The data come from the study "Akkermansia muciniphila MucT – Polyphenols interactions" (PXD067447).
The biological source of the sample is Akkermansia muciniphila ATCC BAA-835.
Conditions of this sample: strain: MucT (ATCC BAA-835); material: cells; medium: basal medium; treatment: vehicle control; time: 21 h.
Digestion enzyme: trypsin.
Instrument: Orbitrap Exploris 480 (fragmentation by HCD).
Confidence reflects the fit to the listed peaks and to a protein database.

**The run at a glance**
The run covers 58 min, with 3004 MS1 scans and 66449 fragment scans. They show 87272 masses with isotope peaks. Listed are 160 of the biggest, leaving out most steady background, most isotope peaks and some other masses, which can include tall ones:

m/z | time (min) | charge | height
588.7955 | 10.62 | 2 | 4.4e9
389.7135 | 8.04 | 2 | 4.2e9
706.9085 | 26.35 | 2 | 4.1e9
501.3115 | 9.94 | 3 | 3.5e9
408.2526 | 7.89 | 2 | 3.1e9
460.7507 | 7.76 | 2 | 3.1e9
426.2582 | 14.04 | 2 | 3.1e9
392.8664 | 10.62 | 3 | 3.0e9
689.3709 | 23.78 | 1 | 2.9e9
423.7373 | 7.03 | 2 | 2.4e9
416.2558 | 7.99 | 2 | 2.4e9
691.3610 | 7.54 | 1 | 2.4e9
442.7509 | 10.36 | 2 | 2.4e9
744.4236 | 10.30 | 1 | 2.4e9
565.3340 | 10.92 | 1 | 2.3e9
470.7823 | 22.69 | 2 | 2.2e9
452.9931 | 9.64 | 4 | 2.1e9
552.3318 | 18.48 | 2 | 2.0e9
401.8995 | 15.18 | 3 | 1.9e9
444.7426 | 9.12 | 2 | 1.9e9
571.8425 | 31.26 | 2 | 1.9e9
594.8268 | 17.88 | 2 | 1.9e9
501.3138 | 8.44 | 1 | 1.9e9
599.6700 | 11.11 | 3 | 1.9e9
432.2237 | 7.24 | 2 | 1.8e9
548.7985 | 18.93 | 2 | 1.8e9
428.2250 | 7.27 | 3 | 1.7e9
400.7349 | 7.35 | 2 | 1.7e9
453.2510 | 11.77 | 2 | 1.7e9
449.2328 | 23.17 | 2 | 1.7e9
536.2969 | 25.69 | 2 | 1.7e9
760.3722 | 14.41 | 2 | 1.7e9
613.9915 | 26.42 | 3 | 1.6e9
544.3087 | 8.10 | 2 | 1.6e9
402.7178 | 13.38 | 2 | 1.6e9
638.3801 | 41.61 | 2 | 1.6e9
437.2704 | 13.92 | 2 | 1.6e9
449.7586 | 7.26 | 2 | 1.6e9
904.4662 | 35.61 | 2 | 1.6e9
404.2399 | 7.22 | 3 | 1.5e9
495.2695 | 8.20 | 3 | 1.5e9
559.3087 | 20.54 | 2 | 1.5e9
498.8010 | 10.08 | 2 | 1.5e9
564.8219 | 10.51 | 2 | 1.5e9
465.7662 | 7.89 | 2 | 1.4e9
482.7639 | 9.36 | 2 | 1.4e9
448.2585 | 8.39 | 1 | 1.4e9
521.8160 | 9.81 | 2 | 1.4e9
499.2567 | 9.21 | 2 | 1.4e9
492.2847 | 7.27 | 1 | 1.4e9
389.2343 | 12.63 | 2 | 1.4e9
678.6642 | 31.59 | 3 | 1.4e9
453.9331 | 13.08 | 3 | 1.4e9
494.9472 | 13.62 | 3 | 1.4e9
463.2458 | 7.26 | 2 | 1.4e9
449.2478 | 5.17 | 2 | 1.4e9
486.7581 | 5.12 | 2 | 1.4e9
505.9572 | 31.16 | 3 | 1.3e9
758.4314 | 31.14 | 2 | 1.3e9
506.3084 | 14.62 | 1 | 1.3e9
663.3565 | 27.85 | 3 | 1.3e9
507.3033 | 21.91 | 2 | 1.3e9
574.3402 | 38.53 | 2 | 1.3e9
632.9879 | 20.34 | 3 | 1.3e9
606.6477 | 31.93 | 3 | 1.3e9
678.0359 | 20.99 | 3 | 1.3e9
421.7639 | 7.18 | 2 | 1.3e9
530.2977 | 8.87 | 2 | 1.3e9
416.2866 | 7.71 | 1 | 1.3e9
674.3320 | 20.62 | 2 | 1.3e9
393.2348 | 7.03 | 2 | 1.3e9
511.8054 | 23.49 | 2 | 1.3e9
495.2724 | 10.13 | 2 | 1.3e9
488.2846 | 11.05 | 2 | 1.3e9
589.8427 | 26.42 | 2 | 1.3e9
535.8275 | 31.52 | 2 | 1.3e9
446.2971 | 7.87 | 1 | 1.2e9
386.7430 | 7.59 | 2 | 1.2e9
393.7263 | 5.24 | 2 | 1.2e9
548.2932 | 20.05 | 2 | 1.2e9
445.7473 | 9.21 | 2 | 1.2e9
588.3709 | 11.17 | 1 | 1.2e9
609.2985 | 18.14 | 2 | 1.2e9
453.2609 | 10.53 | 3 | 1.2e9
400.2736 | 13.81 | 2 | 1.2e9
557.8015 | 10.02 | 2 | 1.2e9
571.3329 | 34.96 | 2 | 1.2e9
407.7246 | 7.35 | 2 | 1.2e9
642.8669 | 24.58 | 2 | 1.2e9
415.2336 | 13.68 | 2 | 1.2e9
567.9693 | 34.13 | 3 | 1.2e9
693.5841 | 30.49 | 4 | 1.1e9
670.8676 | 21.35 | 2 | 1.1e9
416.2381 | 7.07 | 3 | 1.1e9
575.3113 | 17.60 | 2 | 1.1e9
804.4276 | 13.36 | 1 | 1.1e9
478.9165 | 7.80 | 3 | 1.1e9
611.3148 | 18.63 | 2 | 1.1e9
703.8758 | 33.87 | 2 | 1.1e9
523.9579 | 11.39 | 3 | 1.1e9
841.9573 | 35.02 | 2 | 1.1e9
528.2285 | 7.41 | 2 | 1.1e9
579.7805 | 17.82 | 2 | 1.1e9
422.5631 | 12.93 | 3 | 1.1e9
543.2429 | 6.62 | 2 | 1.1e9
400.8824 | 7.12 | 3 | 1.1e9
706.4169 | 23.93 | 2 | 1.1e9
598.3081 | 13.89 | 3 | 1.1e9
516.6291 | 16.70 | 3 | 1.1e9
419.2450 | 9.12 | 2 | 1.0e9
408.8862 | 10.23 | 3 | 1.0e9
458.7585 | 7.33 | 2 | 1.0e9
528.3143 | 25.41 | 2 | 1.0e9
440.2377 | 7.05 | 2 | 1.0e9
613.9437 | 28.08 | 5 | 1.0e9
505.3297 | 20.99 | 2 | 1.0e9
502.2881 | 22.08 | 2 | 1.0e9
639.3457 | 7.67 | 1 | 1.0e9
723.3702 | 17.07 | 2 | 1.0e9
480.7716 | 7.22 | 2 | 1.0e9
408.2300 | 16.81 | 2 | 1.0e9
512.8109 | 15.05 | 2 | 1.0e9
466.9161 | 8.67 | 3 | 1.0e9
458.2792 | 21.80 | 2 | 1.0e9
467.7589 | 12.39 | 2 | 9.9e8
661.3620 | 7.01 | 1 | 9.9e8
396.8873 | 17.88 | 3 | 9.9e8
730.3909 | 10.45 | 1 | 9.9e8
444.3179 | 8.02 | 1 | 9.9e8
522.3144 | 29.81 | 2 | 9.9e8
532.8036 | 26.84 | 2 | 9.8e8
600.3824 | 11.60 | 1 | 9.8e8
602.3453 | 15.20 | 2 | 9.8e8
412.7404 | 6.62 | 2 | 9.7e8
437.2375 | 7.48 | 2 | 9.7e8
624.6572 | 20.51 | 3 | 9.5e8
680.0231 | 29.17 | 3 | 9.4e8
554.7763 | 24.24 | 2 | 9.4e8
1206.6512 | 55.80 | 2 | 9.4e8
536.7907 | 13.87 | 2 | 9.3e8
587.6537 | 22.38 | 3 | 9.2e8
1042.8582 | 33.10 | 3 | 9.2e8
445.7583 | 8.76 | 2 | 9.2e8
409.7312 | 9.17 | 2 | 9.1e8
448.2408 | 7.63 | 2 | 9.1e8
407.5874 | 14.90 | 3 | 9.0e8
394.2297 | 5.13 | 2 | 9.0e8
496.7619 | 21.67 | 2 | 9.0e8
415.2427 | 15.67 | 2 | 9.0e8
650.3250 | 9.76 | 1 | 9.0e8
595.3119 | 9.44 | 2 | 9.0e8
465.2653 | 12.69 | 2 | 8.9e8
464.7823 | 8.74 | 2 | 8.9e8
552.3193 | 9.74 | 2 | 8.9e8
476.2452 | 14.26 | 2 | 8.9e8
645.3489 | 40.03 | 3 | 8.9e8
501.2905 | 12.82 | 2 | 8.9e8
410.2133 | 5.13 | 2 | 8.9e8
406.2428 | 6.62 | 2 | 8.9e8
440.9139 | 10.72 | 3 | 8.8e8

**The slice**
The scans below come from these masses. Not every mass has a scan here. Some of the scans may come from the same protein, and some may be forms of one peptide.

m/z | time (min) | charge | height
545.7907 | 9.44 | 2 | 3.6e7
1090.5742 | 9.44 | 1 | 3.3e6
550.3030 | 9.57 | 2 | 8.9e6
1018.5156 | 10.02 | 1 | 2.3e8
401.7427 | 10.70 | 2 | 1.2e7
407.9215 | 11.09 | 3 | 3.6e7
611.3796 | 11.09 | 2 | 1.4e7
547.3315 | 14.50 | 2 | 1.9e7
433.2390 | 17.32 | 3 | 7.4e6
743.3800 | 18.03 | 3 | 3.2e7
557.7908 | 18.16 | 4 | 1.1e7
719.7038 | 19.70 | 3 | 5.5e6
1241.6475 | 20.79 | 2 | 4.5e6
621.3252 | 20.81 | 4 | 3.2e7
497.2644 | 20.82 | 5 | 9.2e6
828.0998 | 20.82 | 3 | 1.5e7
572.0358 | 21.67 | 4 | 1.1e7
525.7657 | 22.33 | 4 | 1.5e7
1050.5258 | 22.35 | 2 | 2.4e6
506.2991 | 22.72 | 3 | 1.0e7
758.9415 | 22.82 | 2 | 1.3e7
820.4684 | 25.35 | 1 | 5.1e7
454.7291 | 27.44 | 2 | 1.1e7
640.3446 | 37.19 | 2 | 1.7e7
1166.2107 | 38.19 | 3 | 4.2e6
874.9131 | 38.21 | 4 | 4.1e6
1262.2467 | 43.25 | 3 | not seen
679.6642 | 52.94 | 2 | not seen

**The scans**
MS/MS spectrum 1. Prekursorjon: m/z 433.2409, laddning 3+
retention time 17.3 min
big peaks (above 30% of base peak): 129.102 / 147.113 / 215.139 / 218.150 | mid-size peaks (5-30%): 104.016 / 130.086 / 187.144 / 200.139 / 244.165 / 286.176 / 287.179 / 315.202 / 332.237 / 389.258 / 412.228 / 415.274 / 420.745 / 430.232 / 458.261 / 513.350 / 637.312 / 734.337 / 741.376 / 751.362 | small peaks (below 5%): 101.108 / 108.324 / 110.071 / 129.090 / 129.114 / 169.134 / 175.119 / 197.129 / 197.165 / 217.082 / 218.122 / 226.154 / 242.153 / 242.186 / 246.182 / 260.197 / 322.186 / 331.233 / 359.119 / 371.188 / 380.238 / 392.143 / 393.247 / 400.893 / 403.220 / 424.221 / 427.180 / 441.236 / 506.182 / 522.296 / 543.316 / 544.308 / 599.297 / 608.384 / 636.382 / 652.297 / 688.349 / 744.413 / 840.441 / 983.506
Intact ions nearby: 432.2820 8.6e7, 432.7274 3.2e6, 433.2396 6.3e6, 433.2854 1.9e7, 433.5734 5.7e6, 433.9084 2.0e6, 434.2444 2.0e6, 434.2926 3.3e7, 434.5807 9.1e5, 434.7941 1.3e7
ID: KITDVDT(-h2o)LDAPK (tentative); or KITDVD(-h2o)TLDAPK (tentative)
The doubt is over which residue is modified.
From: Putative ATP/GTP-binding protein (Amuc_0066, B2ULC2)
Identified fragments, assuming the first: [(101.108, "a1"), (129.102, "y1-H2O"), (130.086, "y1-NH3"), (147.113, "y1"), (226.154, "y2-H2O"), (242.186, "b2"), (244.165, "y2"), (315.202, "y3"), (371.188, "y7^2"), (427.180, "DT(-h2o)LD internal"), (430.232, "y4"), (441.236, "b4-NH3"), (458.261, "b4"), (543.316, "y5"), (741.376, "y7"), (840.441, "y8"), (983.506, "b9")]

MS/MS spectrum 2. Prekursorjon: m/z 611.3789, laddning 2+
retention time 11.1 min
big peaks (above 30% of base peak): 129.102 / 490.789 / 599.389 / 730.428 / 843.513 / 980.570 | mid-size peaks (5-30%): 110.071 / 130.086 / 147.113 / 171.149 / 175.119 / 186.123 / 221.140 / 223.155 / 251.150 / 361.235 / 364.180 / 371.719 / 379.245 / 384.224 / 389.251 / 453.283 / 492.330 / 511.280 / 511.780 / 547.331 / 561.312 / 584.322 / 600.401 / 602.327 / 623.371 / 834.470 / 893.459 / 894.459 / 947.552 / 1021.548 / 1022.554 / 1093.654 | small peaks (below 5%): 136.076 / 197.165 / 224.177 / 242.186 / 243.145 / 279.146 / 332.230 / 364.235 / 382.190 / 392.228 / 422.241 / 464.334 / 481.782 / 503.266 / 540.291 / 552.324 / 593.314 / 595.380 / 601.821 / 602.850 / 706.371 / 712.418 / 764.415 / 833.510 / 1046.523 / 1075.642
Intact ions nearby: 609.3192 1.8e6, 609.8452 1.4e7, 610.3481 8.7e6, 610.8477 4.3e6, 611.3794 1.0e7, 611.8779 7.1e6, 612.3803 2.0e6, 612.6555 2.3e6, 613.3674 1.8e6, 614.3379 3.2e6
ID: KIHIMPIGGKK (firm)
From: Putative ATP/GTP-binding protein (Amuc_0066, B2ULC2)
Identified fragments: [(110.071, "imm. H"), (129.102, "y1-H2O"), (130.086, "y1-NH3"), (147.113, "y1"), (186.123, "GK internal"), (223.155, "IH-CO internal"), (224.177, "b2-H2O"), (242.186, "b2"), (243.145, "GGK internal"), (251.150, "IH internal"), (332.230, "y3"), (361.235, "b3-H2O"), (364.235, "IHI internal"), (379.245, "b3"), (382.190, "HIM internal"), (389.251, "y4"), (453.283, "PIGGK internal"), (464.334, "a4"), (490.789, "y9^2"), (492.330, "b4"), (547.331, "y10^2"), (599.389, "y6"), (623.371, "b5"), (730.428, "y7"), (833.510, "b7"), (843.513, "y8"), (947.552, "b9"), (980.570, "y9"), (1075.642, "b10"), (1093.654, "y10")]

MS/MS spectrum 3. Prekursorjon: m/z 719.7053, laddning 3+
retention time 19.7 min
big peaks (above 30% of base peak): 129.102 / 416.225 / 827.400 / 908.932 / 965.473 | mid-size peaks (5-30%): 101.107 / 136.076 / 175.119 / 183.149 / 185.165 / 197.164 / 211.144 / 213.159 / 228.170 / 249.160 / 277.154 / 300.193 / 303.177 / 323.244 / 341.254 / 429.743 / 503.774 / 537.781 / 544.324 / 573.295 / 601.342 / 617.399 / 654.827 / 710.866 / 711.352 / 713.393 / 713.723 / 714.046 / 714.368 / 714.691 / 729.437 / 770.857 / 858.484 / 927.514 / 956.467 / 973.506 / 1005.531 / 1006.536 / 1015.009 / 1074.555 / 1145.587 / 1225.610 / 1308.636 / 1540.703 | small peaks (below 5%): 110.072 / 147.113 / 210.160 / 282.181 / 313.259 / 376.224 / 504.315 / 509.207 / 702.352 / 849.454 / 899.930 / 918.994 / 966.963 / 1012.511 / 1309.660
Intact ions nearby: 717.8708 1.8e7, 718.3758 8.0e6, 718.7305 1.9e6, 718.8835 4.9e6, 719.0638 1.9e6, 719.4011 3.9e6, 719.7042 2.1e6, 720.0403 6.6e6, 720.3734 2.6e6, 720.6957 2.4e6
ID: KVIYLCEYATDEKGKPSGR (firm)
From: Putative ATP/GTP-binding protein (Amuc_0066, B2ULC2)
Identified fragments: [(101.107, "a1"), (136.076, "imm. Y"), (175.119, "y1"), (185.165, "VI-CO internal"), (210.160, "b2-H2O"), (211.144, "b2-NH3"), (213.159, "VI internal"), (228.170, "b2"), (249.160, "IY-CO internal"), (277.154, "IY internal"), (313.259, "a3"), (323.244, "b3-H2O"), (341.254, "b3"), (376.224, "VIY internal"), (416.225, "y4"), (429.743, "y8^2"), (504.315, "b4"), (509.207, "YLCE internal"), (537.781, "y10^2"), (544.324, "y5"), (573.295, "y11^2"), (601.342, "y6"), (617.399, "b5"), (654.827, "y12^2"), (729.437, "y7"), (770.857, "y14^2"), (827.400, "y15^2"), (849.454, "b7"), (858.484, "y8"), (899.930, "y16-H2O^2"), (908.932, "y16^2"), (965.473, "y17^2"), (973.506, "y9"), (1012.511, "b8"), (1015.009, "y18^2"), (1074.555, "y10"), (1145.587, "y11"), (1540.703, "y14")]

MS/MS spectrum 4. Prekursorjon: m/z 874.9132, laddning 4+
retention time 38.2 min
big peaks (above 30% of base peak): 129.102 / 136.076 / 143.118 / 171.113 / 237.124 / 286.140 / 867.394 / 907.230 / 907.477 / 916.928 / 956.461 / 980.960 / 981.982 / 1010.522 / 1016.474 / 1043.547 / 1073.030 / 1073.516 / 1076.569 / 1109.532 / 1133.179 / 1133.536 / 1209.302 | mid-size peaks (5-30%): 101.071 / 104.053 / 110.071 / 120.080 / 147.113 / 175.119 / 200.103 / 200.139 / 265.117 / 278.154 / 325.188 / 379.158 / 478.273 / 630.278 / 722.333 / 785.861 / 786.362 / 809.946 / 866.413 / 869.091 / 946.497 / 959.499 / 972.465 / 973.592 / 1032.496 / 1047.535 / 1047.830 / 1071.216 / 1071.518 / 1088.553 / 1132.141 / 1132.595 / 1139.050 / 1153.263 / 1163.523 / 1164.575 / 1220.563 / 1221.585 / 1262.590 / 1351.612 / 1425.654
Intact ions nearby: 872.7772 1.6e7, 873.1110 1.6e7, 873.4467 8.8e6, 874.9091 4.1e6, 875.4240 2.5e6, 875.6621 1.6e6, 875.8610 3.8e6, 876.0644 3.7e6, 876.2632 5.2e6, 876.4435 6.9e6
ID: VADATGDPKAMYMLAQVYYTRGDEAQGDSLMK isolated at M+1 (good)
From: Sel1 domain protein repeat-containing protein (Amuc_0241, B2UMD5)
Identified fragments: [(101.071, "imm. Q"), (104.053, "imm. M"), (129.102, "y1-H2O"), (136.076, "imm. Y"), (143.118, "a2"), (147.113, "y1"), (171.113, "b2"), (278.154, "y2"), (286.140, "b3"), (478.273, "y4"), (630.278, "b7"), (722.333, "PKAMYM internal"), (785.861, "y14^2"), (786.362, "y14^2+i"), (867.394, "y15^2"), (916.928, "y16^2"), (980.960, "y17^2"), (1016.474, "y18^2"), (1073.030, "y19^2"), (1164.575, "b21-H2O^2"), (1220.563, "b12"), (1351.612, "b13")]

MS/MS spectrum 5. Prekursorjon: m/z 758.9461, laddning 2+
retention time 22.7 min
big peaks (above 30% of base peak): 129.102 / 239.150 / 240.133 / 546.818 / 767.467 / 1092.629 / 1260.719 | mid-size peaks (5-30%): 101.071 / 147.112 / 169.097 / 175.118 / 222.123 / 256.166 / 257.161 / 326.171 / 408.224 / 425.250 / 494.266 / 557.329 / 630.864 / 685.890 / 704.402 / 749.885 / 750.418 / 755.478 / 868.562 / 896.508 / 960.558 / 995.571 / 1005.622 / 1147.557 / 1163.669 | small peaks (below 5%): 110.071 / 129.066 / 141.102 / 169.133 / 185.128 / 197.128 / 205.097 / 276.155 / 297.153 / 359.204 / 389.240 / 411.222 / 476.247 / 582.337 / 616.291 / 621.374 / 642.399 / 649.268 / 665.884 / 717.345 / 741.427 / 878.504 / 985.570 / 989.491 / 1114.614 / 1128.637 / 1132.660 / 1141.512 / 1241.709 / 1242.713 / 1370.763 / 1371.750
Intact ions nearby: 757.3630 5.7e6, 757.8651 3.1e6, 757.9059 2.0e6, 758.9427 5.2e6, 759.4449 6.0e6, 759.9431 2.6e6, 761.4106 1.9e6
ID: KQPAPVEPLPALEK (good)
From: Putative ATP/GTP-binding protein (Amuc_0066, B2ULC2)
Identified fragments: [(101.071, "imm. Q"), (129.102, "y1-H2O"), (141.102, "PA-CO internal"), (147.112, "y1"), (169.097, "PA internal"), (169.133, "PV-CO internal"), (185.128, "AL internal"), (197.128, "PV internal"), (239.150, "b2-H2O"), (240.133, "b2-NH3"), (257.161, "b2"), (276.155, "y2"), (297.153, "QPA internal"), (326.171, "PVE internal"), (389.240, "y3"), (408.224, "b4-NH3"), (411.222, "PALE internal"), (425.250, "b4"), (546.818, "y10^2"), (557.329, "y5"), (582.337, "y11^2"), (621.374, "b6"), (630.864, "y12^2"), (685.890, "b13^2"), (750.418, "b7"), (767.467, "y7"), (878.504, "y8-H2O"), (896.508, "y8"), (960.558, "b9"), (995.571, "y9"), (1092.629, "y10"), (1128.637, "b11"), (1163.669, "y11"), (1241.709, "b12"), (1242.713, "y12-H2O"), (1260.719, "y12"), (1370.763, "b13"), (1371.750, "y13-NH3")]

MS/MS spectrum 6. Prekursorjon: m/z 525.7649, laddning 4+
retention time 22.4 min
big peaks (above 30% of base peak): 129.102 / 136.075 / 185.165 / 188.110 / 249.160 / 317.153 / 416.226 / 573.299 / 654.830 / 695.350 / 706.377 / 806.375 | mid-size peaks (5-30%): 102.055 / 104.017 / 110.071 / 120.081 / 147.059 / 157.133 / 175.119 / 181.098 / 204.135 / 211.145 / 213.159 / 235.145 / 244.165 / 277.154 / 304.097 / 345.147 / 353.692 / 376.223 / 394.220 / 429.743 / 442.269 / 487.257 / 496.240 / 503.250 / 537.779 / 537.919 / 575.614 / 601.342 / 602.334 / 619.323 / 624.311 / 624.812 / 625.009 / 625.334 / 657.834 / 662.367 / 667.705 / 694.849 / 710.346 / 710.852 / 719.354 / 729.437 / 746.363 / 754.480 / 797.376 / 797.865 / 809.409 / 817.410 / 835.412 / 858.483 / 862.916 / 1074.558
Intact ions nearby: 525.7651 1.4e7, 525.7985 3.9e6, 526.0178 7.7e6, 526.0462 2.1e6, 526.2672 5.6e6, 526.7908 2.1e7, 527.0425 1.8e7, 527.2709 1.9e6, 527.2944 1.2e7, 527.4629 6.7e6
Compared with scan 3, this peptide measures about 57.06 Da lighter. The peaks in common include scan 3's y6, y7, y8, y8^2, y10, y10^2, y11^2 and y12^2.
ID: VIYLC(pam)EYATDEKGKPSGR (good)
From: Putative ATP/GTP-binding protein (Amuc_0066, B2ULC2)
Identified fragments: [(102.055, "imm. E"), (136.075, "imm. Y"), (175.119, "y1"), (185.165, "a2"), (213.159, "b2"), (249.160, "IY-CO internal"), (277.154, "IY internal"), (304.097, "C(pam)E internal"), (376.223, "b3"), (416.226, "y4"), (429.743, "y8^2"), (487.257, "y9^2"), (537.779, "y10^2"), (537.919, "y14^3"), (573.299, "y11^2"), (575.614, "y15^3"), (601.342, "y6"), (654.830, "y12^2"), (710.346, "y13-H2O^2"), (710.852, "y13-H2O^2+i"), (719.354, "y13^2"), (729.437, "y7"), (797.376, "y14-H2O^2"), (797.865, "y14-NH3^2"), (806.375, "y14^2"), (858.483, "y8"), (862.916, "y15^2"), (1074.558, "y10")]

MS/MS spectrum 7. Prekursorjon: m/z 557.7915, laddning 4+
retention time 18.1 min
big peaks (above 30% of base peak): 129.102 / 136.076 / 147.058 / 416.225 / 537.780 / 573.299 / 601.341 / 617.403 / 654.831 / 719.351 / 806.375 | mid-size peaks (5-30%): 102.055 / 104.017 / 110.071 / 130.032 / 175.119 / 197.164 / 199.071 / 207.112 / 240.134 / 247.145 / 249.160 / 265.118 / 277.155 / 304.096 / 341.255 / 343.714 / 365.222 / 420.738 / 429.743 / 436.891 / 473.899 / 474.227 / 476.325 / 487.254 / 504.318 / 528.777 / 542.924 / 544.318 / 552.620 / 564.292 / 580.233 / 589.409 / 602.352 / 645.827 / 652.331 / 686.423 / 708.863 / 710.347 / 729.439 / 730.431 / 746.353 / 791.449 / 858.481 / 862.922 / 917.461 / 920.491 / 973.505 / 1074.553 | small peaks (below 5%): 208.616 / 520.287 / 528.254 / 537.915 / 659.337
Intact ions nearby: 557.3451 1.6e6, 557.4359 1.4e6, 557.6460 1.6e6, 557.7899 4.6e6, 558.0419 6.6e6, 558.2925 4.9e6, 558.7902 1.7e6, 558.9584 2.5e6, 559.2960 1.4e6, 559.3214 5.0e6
Against scan 3, the neutral mass is about 71.04 Da heavier. The peaks in common include that scan's y7, y8, y8^2, y9, y10, y10^2, y11^2 and y12^2. Moved by the same mass, divided by the ion's charge: that scan's b7 to 920.491, y14^2 to 806.375, y15^2 to 862.922.
ID: KVIYLC(pam)EYATDEKGKPSGR (good)
From: Putative ATP/GTP-binding protein (Amuc_0066, B2ULC2)
Identified fragments: [(102.055, "imm. E"), (136.076, "imm. Y"), (175.119, "y1"), (208.616, "y4^2"), (249.160, "IY-CO internal"), (277.155, "IY internal"), (304.096, "C(pam)E internal"), (341.255, "b3"), (365.222, "y7^2"), (416.225, "y4"), (420.738, "y8-H2O^2"), (429.743, "y8^2"), (436.891, "y12^3"), (476.325, "a4"), (487.254, "y9^2"), (504.318, "b4"), (528.777, "y10-H2O^2"), (537.780, "y10^2"), (537.915, "y14^3"), (544.318, "y5"), (564.292, "y11-H2O^2"), (573.299, "y11^2"), (589.409, "a5"), (601.341, "y6"), (617.403, "b5"), (645.827, "y12-H2O^2"), (654.831, "y12^2"), (710.347, "y13-H2O^2"), (719.351, "y13^2"), (729.439, "y7"), (791.449, "b6"), (806.375, "y14^2"), (858.481, "y8"), (862.922, "y15^2"), (920.491, "b7"), (973.505, "y9"), (1074.553, "y10")]

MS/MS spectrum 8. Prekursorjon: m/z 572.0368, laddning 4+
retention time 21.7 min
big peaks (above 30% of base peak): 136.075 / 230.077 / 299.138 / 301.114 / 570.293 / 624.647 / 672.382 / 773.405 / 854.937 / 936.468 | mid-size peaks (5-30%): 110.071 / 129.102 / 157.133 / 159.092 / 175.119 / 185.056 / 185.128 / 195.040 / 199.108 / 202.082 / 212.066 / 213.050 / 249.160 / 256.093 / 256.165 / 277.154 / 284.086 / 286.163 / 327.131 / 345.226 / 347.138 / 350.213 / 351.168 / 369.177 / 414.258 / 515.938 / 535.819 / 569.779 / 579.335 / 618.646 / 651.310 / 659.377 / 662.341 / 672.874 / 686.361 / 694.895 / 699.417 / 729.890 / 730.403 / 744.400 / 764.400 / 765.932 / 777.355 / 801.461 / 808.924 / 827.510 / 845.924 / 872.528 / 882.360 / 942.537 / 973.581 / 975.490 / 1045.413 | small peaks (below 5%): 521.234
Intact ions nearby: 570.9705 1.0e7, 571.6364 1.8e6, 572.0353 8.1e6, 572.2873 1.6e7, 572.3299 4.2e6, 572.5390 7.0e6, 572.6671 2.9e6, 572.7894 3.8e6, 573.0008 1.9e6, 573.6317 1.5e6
ID: DNALYYSDWSKDKKPEAVR (firm)
From: Putative ATP/GTP-binding protein (Amuc_0066, B2ULC2)
Identified fragments: [(136.075, "imm. Y"), (157.133, "AL-CO internal"), (159.092, "imm. W"), (175.119, "y1"), (185.128, "AL internal"), (202.082, "a2"), (212.066, "b2-H2O"), (213.050, "b2-NH3"), (230.077, "b2"), (249.160, "LY-CO internal"), (277.154, "LY internal"), (284.086, "b3-NH3"), (286.163, "y5^2"), (299.138, "YY-CO internal"), (301.114, "b3"), (327.131, "YY internal"), (345.226, "y3"), (350.213, "y6^2"), (414.258, "y7^2"), (515.938, "y13^3"), (535.819, "y9^2"), (570.293, "y14^3"), (579.335, "y10^2"), (624.647, "y15^3"), (662.341, "y16^3"), (672.382, "y11^2"), (699.417, "y6"), (729.890, "y12^2"), (764.400, "y13-H2O^2"), (773.405, "y13^2"), (827.510, "y7"), (845.924, "y14-H2O^2"), (854.937, "y14^2"), (936.468, "y15^2"), (942.537, "y8")]

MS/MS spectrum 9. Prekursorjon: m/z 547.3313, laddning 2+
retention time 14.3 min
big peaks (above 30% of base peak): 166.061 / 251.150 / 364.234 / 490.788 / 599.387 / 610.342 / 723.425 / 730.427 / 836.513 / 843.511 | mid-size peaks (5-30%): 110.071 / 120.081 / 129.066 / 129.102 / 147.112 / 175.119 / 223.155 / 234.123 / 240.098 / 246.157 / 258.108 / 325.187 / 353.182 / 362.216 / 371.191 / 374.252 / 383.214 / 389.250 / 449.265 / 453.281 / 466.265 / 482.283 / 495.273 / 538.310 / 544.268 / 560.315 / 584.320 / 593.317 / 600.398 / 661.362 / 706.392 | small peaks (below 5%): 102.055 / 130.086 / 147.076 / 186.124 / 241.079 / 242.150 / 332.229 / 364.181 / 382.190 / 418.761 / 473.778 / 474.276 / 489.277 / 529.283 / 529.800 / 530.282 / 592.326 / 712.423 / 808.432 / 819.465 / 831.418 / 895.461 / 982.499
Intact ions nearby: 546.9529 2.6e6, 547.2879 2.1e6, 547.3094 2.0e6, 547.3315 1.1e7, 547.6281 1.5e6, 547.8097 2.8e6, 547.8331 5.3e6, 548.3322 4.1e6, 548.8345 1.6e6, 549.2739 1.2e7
Compared with scan 2, the neutral mass is about 128.10 Da lighter. The peaks in common include scan 2's y1, y3, y4, y6, y7, y8 and y9^2. Shifted by that mass: that scan's b3 to 251.150 (b2 here), b4 to 364.234 (b3 here), b5 to 495.273 (b4 here).
ID: IHIMPIGGKK (firm)
From: Putative ATP/GTP-binding protein (Amuc_0066, B2ULC2)
Identified fragments: [(110.071, "imm. H"), (129.102, "y1-H2O"), (130.086, "y1-NH3"), (147.112, "y1"), (186.124, "GK internal"), (223.155, "a2"), (251.150, "b2"), (325.187, "PIGG internal"), (332.229, "y3"), (364.234, "b3"), (382.190, "HIM internal"), (389.250, "y4"), (453.281, "PIGGK internal"), (474.276, "b9^2"), (490.788, "y9^2"), (495.273, "b4"), (592.326, "b5"), (599.387, "y6"), (730.427, "y7"), (843.511, "y8")]
Likely co-fragmented peptide: EQILQVHAR, 2+, precursor 547.31. Ions: y1 175.119, y2 246.157, b2 258.108, b3 371.191, y3 383.214, y4 482.283, y5 610.342, y6 723.425, y7 836.513

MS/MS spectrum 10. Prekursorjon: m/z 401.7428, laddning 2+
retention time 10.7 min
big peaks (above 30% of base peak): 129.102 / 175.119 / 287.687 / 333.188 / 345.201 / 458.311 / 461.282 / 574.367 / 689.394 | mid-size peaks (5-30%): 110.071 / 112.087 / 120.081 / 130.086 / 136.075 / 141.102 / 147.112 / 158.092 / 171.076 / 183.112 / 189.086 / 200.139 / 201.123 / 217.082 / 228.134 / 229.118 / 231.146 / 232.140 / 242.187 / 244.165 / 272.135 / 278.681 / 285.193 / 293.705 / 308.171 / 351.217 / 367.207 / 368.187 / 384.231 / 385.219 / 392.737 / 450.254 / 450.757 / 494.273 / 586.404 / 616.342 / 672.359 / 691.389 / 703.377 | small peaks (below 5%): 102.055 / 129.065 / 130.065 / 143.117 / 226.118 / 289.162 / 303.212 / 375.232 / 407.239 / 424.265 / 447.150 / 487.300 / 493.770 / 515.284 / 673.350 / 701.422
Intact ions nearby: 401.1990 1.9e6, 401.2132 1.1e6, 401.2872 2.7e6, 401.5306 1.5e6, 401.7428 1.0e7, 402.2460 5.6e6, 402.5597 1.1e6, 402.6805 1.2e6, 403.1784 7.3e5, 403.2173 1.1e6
ID: LDLKTGR (firm)
From: Putative ATP/GTP-binding protein (Amuc_0066, B2ULC2)
Identified fragments: [(112.087, "imm. R-NH3"), (158.092, "y1-NH3"), (175.119, "y1"), (201.123, "a2"), (229.118, "b2"), (231.146, "y4^2"), (232.140, "y2"), (242.187, "LK internal"), (278.681, "y5-H2O^2"), (287.687, "y5^2"), (333.188, "y3"), (345.201, "y6^2"), (392.737, "precursor-H2O^2"), (461.282, "y4"), (574.367, "y5"), (689.394, "y6")]

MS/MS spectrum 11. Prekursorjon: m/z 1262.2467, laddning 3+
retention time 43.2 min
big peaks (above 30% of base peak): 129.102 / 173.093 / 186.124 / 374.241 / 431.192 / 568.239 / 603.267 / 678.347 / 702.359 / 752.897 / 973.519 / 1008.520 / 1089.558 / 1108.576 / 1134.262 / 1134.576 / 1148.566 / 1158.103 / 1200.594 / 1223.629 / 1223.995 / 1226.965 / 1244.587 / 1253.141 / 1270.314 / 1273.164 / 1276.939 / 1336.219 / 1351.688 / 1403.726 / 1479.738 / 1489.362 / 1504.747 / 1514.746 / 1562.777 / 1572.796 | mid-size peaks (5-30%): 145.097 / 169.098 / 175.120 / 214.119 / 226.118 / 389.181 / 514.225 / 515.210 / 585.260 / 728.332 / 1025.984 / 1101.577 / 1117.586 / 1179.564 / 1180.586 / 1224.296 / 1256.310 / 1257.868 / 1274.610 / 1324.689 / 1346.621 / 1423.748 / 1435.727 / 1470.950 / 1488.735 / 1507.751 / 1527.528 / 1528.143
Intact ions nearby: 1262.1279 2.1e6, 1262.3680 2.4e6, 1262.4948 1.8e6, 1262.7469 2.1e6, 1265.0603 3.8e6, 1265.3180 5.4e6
ID: unassigned

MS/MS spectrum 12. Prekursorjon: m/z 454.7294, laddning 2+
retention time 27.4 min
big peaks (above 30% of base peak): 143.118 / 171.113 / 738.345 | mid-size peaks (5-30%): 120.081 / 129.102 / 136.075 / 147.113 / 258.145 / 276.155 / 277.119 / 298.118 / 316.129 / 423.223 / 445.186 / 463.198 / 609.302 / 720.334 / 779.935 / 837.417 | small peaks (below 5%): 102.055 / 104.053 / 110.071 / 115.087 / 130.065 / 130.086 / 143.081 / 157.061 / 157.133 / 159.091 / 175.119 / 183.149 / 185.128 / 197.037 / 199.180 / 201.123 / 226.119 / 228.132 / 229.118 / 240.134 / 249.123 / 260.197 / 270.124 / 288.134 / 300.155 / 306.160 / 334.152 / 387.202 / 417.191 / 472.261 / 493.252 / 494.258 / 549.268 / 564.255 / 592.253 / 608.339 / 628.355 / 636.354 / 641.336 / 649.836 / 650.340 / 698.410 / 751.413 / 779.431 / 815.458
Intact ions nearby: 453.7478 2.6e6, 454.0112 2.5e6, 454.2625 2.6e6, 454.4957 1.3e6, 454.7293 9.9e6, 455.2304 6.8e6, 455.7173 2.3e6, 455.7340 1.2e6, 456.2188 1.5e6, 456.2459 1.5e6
ID: AVEWFEK (firm)
From: Sel1 domain protein repeat-containing protein (Amuc_0241, B2UMD5)
Identified fragments: [(102.055, "imm. E"), (120.081, "imm. F"), (129.102, "y1-H2O"), (130.086, "y1-NH3"), (143.118, "a2"), (147.113, "y1"), (159.091, "imm. W"), (171.113, "b2"), (201.123, "VE-CO internal"), (229.118, "VE internal"), (249.123, "FE-CO internal"), (258.145, "y2-H2O"), (276.155, "y2"), (277.119, "FE internal"), (288.134, "EW-CO internal"), (298.118, "EW-H2O internal"), (300.155, "b3"), (306.160, "WF-CO internal"), (316.129, "EW internal"), (334.152, "WF internal"), (423.223, "y3"), (445.186, "EWF-H2O internal"), (463.198, "EWF internal"), (609.302, "y4"), (720.334, "y5-H2O"), (738.345, "y5"), (837.417, "y6")]

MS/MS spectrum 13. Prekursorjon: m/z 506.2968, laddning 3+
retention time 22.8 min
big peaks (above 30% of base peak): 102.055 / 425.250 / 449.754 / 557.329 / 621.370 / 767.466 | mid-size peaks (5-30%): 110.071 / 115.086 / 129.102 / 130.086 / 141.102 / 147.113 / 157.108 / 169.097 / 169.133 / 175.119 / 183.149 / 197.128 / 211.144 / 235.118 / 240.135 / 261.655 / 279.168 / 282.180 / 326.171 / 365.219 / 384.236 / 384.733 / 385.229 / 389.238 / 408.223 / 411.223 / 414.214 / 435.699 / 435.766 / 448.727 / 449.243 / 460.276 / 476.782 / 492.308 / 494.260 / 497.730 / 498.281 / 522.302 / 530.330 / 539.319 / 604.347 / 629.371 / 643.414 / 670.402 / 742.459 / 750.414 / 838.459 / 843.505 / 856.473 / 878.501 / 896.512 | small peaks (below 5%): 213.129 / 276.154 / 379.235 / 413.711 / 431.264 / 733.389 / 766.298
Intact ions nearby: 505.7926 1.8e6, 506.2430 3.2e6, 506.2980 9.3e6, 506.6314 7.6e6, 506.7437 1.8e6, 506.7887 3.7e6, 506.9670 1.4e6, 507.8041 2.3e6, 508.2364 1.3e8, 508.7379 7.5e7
The same neutral mass as scan 5, in a different charge state and at about the same time. The peaks in common include scan 5's b6, b7, y1, y2, y3, y5, y7 and y8.
ID: KQPAPVEPLPALEK (firm)
From: Putative ATP/GTP-binding protein (Amuc_0066, B2ULC2)
Identified fragments: [(102.055, "imm. E"), (129.102, "y1-H2O"), (130.086, "y1-NH3"), (147.113, "y1"), (169.097, "b3-NH3^2"), (169.133, "PV-CO internal"), (183.149, "PL-CO internal"), (197.128, "PV internal"), (211.144, "PL internal"), (213.129, "b4^2"), (240.135, "b2-NH3"), (261.655, "b5^2"), (276.154, "y2"), (279.168, "y5^2"), (282.180, "LPA internal"), (326.171, "PVE internal"), (365.219, "PAPV internal"), (379.235, "PLPA internal"), (384.236, "y7^2"), (389.238, "y3"), (408.223, "b4-NH3"), (411.223, "PALE internal"), (425.250, "b4"), (460.276, "y4"), (494.260, "PAPVE internal"), (522.302, "b5"), (539.319, "y5-H2O"), (557.329, "y5"), (604.347, "b6-NH3"), (621.370, "b6"), (733.389, "b7-NH3"), (750.414, "b7"), (767.466, "y7"), (878.501, "y8-H2O"), (896.512, "y8")]

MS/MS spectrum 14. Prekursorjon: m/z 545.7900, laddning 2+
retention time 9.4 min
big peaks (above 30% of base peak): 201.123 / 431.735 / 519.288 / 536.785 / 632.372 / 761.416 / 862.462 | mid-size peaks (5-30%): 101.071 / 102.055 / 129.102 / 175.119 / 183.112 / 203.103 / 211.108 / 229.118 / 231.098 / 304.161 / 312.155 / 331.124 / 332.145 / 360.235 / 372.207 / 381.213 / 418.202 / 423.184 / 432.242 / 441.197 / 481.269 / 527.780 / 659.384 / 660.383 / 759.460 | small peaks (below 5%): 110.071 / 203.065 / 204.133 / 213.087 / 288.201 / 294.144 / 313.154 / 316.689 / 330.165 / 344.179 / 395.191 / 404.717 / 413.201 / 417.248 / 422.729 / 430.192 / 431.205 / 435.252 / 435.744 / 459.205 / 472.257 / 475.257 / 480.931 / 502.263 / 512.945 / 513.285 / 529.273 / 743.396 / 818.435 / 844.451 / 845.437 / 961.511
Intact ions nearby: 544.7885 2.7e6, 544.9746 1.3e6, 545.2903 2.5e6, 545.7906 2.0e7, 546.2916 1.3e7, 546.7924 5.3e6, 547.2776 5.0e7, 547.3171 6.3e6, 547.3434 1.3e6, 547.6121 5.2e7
ID: EVTELSKER (firm)
From: Putative ATP/GTP-binding protein (Amuc_0066, B2ULC2)
Identified fragments: [(102.055, "a1"), (175.119, "y1"), (201.123, "a2"), (203.103, "TE-CO internal"), (211.108, "b2-H2O"), (213.087, "TE-H2O internal"), (229.118, "b2"), (231.098, "TE internal"), (304.161, "y2"), (312.155, "b3-H2O"), (316.689, "y5^2"), (330.165, "b3"), (344.179, "TEL internal"), (372.207, "y6-H2O^2"), (381.213, "y6^2"), (422.729, "y7-H2O^2"), (431.735, "y7^2"), (441.197, "b4-H2O"), (459.205, "b4"), (481.269, "y8^2"), (502.263, "y4-NH3"), (519.288, "y4"), (536.785, "precursor-H2O^2"), (632.372, "y5"), (761.416, "y6"), (844.451, "y7-H2O"), (845.437, "y7-NH3"), (862.462, "y7")]

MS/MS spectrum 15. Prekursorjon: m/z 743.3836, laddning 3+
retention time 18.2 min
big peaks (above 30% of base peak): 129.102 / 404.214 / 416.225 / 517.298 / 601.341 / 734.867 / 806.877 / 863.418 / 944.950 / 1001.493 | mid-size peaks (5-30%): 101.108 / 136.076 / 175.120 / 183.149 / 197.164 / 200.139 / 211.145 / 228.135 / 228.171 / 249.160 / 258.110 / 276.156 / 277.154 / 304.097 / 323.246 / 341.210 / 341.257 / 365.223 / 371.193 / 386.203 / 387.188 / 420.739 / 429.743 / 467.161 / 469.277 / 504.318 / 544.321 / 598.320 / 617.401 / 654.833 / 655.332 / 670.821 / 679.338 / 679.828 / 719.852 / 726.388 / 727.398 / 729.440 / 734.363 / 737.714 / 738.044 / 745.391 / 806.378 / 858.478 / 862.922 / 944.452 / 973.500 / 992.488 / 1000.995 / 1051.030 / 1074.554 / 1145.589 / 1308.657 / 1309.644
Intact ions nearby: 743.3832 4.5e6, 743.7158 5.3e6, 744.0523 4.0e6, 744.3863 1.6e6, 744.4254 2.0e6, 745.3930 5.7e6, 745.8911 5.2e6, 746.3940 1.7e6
Same neutral mass as scan 7, in a different charge state and at about the same time. The peaks in common include that scan's y7^2, y8, y8^2, y9, y10, y12^2, y14^2 and y15^2.
ID: KVIYLC(pam)EYATDEKGKPSGR (fair)
From: Putative ATP/GTP-binding protein (Amuc_0066, B2ULC2), if the peptide is right
Identified fragments: [(101.108, "a1"), (136.076, "imm. Y"), (175.120, "y1"), (211.145, "b2-NH3"), (228.171, "b2"), (323.246, "b3-H2O"), (341.257, "b3"), (365.223, "y7^2"), (416.225, "y4"), (420.739, "y8-H2O^2"), (429.743, "y8^2"), (467.161, "C(pam)EY internal"), (504.318, "b4"), (544.321, "y5"), (601.341, "y6"), (617.401, "b5"), (654.833, "y12^2"), (655.332, "y12^2+i"), (729.440, "y7"), (737.714, "precursor-NH3^3"), (738.044, "precursor-NH3^3+i"), (806.378, "y14^2"), (806.877, "y14^2+i"), (858.478, "y8"), (862.922, "y15^2"), (944.452, "y16^2"), (973.500, "y9"), (992.488, "y17-NH3^2"), (1000.995, "y17^2"), (1074.554, "y10"), (1145.589, "y11"), (1308.657, "y12")]

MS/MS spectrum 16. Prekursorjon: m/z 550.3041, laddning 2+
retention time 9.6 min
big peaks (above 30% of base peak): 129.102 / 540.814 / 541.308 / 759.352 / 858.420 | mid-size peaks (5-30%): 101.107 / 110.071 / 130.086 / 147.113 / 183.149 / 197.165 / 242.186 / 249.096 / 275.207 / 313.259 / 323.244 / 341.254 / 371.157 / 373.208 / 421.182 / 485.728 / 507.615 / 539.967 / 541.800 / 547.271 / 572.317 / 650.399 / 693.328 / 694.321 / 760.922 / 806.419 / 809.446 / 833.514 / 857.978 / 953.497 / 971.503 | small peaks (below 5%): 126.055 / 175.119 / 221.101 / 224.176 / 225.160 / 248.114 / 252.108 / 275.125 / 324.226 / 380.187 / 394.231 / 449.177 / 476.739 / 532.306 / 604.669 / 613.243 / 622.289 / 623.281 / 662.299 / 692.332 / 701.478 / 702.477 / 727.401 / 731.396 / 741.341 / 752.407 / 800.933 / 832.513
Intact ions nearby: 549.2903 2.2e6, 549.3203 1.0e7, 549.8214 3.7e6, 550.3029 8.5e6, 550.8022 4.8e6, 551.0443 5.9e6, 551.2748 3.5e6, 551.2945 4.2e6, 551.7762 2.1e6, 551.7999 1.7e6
ID: KLVPDSSPEK (firm)
From: Sel1 domain protein repeat-containing protein (Amuc_0241, B2UMD5)
Identified fragments: [(101.107, "a1"), (129.102, "y1-H2O"), (130.086, "y1-NH3"), (147.113, "y1"), (224.176, "b2-H2O"), (225.160, "b2-NH3"), (242.186, "b2"), (313.259, "a3"), (323.244, "b3-H2O"), (324.226, "b3-NH3"), (341.254, "b3"), (373.208, "y3"), (547.271, "y5"), (613.243, "PDSSPE internal"), (662.299, "y6"), (727.401, "b7"), (741.341, "y7-H2O"), (759.352, "y7"), (858.420, "y8"), (953.497, "b9"), (971.503, "y9")]

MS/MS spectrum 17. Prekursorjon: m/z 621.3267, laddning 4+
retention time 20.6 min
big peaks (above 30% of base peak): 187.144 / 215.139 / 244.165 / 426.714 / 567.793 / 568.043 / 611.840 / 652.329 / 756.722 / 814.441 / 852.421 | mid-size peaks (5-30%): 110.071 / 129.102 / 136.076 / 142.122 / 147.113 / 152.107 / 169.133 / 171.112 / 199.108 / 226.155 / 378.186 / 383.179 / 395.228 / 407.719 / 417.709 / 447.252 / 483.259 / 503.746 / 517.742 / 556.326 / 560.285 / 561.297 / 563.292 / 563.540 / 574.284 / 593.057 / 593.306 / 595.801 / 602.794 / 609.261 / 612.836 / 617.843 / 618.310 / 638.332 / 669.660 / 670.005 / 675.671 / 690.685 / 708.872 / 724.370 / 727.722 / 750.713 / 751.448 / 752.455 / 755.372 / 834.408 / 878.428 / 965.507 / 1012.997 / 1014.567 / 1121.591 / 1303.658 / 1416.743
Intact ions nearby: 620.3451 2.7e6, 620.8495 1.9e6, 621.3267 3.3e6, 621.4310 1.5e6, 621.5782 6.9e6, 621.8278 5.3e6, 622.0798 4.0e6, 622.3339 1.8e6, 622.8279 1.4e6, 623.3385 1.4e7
ID: LTPTEKDKDGYLGVIPHGSTEPK (firm)
From: Putative ATP/GTP-binding protein (Amuc_0066, B2ULC2)
Identified fragments: [(110.071, "imm. H"), (129.102, "y1-H2O"), (136.076, "imm. Y"), (147.113, "y1"), (171.112, "LG internal"), (187.144, "a2"), (199.108, "TP internal"), (215.139, "b2"), (226.155, "y2-H2O"), (244.165, "y2"), (378.186, "y7^2"), (395.228, "b4-H2O"), (417.709, "y8-H2O^2"), (426.714, "y8^2"), (483.259, "y9^2"), (567.793, "y21^4"), (568.043, "y21^4+i"), (593.057, "y22^4"), (593.306, "y22^4+i"), (609.261, "PHGSTE internal"), (617.843, "y12^2"), (618.310, "y6"), (690.685, "y19^3"), (724.370, "y20^3"), (755.372, "y7"), (756.722, "y21^3"), (834.408, "y8-H2O"), (852.421, "y8"), (965.507, "y9"), (1121.591, "y11")]

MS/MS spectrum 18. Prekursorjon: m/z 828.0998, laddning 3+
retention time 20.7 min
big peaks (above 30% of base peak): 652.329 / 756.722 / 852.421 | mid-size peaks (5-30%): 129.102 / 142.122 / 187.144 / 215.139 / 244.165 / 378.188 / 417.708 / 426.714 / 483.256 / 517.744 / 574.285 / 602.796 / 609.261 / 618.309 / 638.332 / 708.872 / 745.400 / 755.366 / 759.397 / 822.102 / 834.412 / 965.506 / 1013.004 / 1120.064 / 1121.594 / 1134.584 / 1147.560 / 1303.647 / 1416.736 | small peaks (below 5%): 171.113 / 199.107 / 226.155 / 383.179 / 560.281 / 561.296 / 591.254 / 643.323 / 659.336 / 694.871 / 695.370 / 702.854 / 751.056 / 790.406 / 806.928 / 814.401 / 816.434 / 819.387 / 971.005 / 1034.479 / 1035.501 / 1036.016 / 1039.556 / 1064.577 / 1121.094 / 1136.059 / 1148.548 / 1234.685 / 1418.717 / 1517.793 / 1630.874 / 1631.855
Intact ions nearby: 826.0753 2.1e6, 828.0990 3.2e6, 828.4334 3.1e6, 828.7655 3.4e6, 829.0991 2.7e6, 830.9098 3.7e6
Same neutral mass as scan 17, in a different charge state and at about the same time. Recurring here: that scan's y7, y7^2, y8, y8^2, y9, y9^2, y11 and y21^3.
ID: LTPTEKDKDGYLGVIPHGSTEPK (firm)
From: Putative ATP/GTP-binding protein (Amuc_0066, B2ULC2)
Identified fragments: [(129.102, "y1-H2O"), (171.113, "LG internal"), (187.144, "a2"), (199.107, "TP internal"), (215.139, "b2"), (226.155, "y2-H2O"), (244.165, "y2"), (378.188, "y7^2"), (417.708, "y8-H2O^2"), (426.714, "y8^2"), (483.256, "y9^2"), (609.261, "PHGSTE internal"), (618.309, "y6"), (755.366, "y7"), (756.722, "y21^3"), (759.397, "b14^2"), (790.406, "y22^3"), (806.928, "b15-H2O^2"), (822.102, "precursor-H2O^3"), (834.412, "y8-H2O"), (852.421, "y8"), (965.506, "y9"), (971.005, "y18^2"), (1064.577, "y10"), (1120.064, "b21^2"), (1121.594, "y11"), (1134.584, "y21^2"), (1234.685, "y12"), (1418.717, "b13"), (1517.793, "b14"), (1630.874, "b15")]

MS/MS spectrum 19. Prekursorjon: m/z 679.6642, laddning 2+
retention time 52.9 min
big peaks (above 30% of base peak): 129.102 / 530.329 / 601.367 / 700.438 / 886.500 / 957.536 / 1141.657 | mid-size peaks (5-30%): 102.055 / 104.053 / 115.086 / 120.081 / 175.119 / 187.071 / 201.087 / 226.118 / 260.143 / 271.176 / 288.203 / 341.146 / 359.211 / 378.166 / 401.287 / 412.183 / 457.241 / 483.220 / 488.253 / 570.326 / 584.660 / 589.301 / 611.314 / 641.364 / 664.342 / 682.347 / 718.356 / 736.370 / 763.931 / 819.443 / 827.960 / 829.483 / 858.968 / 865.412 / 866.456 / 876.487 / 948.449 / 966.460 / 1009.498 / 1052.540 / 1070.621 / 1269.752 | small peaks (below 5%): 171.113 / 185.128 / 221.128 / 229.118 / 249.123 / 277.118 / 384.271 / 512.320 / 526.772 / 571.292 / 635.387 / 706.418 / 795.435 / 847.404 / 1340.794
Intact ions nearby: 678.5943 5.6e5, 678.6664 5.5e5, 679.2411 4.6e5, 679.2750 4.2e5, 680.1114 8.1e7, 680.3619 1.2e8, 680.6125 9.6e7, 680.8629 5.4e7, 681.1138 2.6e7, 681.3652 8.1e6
ID: no peptide assigned
Several fragments fit a peptide of similar m/z: MKVETFETPQDAAKALAGEVAELIR, 4+, precursor 680.11. Ions: y1 175.119, b2 260.143, y2 288.203, b3 359.211, y3 401.287, b4 488.253, y4 530.329, b5 589.301, y5 601.367, y6 700.438, b6 736.370, y7 829.483, b7 865.412, y8 886.500, y9 957.536, b8 966.460, y10 1070.621, y11 1141.657, y12 1269.752, y13 1340.794

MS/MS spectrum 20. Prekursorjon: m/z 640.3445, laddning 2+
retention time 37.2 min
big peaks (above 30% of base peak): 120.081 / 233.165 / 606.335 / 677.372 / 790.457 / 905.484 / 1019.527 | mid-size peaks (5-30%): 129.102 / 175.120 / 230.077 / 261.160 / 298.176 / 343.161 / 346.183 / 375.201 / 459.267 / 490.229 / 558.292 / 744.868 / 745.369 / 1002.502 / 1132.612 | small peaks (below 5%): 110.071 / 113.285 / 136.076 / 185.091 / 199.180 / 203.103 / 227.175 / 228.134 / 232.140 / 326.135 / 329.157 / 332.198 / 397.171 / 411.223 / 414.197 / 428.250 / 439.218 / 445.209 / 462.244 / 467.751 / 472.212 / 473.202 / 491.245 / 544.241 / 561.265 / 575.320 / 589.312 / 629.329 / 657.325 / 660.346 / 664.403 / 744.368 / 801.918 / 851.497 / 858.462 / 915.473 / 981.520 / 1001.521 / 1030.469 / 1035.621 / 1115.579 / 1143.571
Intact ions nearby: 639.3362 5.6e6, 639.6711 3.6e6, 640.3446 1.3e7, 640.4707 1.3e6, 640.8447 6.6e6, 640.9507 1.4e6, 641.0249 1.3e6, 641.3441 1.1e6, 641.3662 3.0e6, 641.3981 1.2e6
ID: FLNDLAFINGR (firm)
From: Putative ATP/GTP-binding protein (Amuc_0066, B2ULC2)
Identified fragments: [(120.081, "imm. F"), (175.120, "y1"), (228.134, "LN internal"), (230.077, "ND internal"), (232.140, "y2"), (233.165, "a2"), (261.160, "b2"), (329.157, "y3-NH3"), (332.198, "LAF internal"), (343.161, "LND internal"), (346.183, "y3"), (375.201, "b3"), (414.197, "NDLA internal"), (459.267, "y4"), (473.202, "b4-NH3"), (490.229, "b4"), (558.292, "y10-NH3^2"), (589.312, "y5-NH3"), (606.335, "y5"), (657.325, "b6-NH3"), (660.346, "y6-NH3"), (677.372, "y6"), (790.457, "y7"), (905.484, "y8"), (1001.521, "y9-H2O"), (1002.502, "y9-NH3"), (1019.527, "y9"), (1115.579, "y10-NH3"), (1132.612, "y10")]

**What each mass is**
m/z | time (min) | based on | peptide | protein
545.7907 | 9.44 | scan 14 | EVTELSKER | Putative ATP/GTP-binding protein (B2ULC2)
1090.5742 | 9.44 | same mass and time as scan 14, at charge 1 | EVTELSKER | Putative ATP/GTP-binding protein (B2ULC2)
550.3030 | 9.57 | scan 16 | KLVPDSSPEK | Sel1 domain protein repeat-containing protein (B2UMD5)
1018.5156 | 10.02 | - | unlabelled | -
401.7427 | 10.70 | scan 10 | LDLKTGR | Putative ATP/GTP-binding protein (B2ULC2)
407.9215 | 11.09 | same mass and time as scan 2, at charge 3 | KIHIMPIGGKK | Putative ATP/GTP-binding protein (B2ULC2)
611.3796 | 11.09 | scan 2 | KIHIMPIGGKK | Putative ATP/GTP-binding protein (B2ULC2)
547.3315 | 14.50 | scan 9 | IHIMPIGGKK | Putative ATP/GTP-binding protein (B2ULC2)
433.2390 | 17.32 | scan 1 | KITDVDT(-h2o)LDAPK (site uncertain) | Putative ATP/GTP-binding protein (B2ULC2)
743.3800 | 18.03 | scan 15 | KVIYLC(pam)EYATDEKGKPSGR (uncertain) | Putative ATP/GTP-binding protein (B2ULC2), if the peptide is right
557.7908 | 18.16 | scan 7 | KVIYLC(pam)EYATDEKGKPSGR | Putative ATP/GTP-binding protein (B2ULC2)
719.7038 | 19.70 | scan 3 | KVIYLCEYATDEKGKPSGR | Putative ATP/GTP-binding protein (B2ULC2)
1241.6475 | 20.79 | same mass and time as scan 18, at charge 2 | LTPTEKDKDGYLGVIPHGSTEPK | Putative ATP/GTP-binding protein (B2ULC2)
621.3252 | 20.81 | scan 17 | LTPTEKDKDGYLGVIPHGSTEPK | Putative ATP/GTP-binding protein (B2ULC2)
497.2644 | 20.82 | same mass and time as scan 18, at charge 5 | LTPTEKDKDGYLGVIPHGSTEPK | Putative ATP/GTP-binding protein (B2ULC2)
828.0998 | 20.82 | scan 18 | LTPTEKDKDGYLGVIPHGSTEPK | Putative ATP/GTP-binding protein (B2ULC2)
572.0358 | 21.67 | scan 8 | DNALYYSDWSKDKKPEAVR | Putative ATP/GTP-binding protein (B2ULC2)
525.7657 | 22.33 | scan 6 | VIYLC(pam)EYATDEKGKPSGR | Putative ATP/GTP-binding protein (B2ULC2)
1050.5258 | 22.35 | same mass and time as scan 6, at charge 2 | VIYLC(pam)EYATDEKGKPSGR | Putative ATP/GTP-binding protein (B2ULC2)
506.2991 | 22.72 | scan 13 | KQPAPVEPLPALEK | Putative ATP/GTP-binding protein (B2ULC2)
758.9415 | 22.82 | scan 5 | KQPAPVEPLPALEK | Putative ATP/GTP-binding protein (B2ULC2)
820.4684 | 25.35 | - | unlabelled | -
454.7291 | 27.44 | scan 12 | AVEWFEK | Sel1 domain protein repeat-containing protein (B2UMD5)
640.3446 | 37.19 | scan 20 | FLNDLAFINGR | Putative ATP/GTP-binding protein (B2ULC2)
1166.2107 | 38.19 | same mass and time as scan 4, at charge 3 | VADATGDPKAMYMLAQVYYTRGDEAQGDSLMK isolated at M+1 | Sel1 domain protein repeat-containing protein (B2UMD5)
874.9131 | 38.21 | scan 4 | VADATGDPKAMYMLAQVYYTRGDEAQGDSLMK isolated at M+1 | Sel1 domain protein repeat-containing protein (B2UMD5)
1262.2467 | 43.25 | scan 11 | unlabelled | -
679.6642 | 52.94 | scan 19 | unlabelled | -

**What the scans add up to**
- Scans 1, 2, 3, 5, 6, 7, 8, 9, 10, 13, 14, 17, 18 and 20: 11 peptides of Putative ATP/GTP-binding protein (Amuc_0066, B2ULC2). These scans cover residues 22-35, 64-98, 138-148, 191-209, 219-227, 237-255, 257-263 and 294-304 of its 304 residues. Scan 15 may belong here too.
- Scans 4, 12 and 16: 3 peptides of Sel1 domain protein repeat-containing protein (Amuc_0241, B2UMD5). These scans cover residues 193-202, 239-245 and 354-385 of its 480 residues.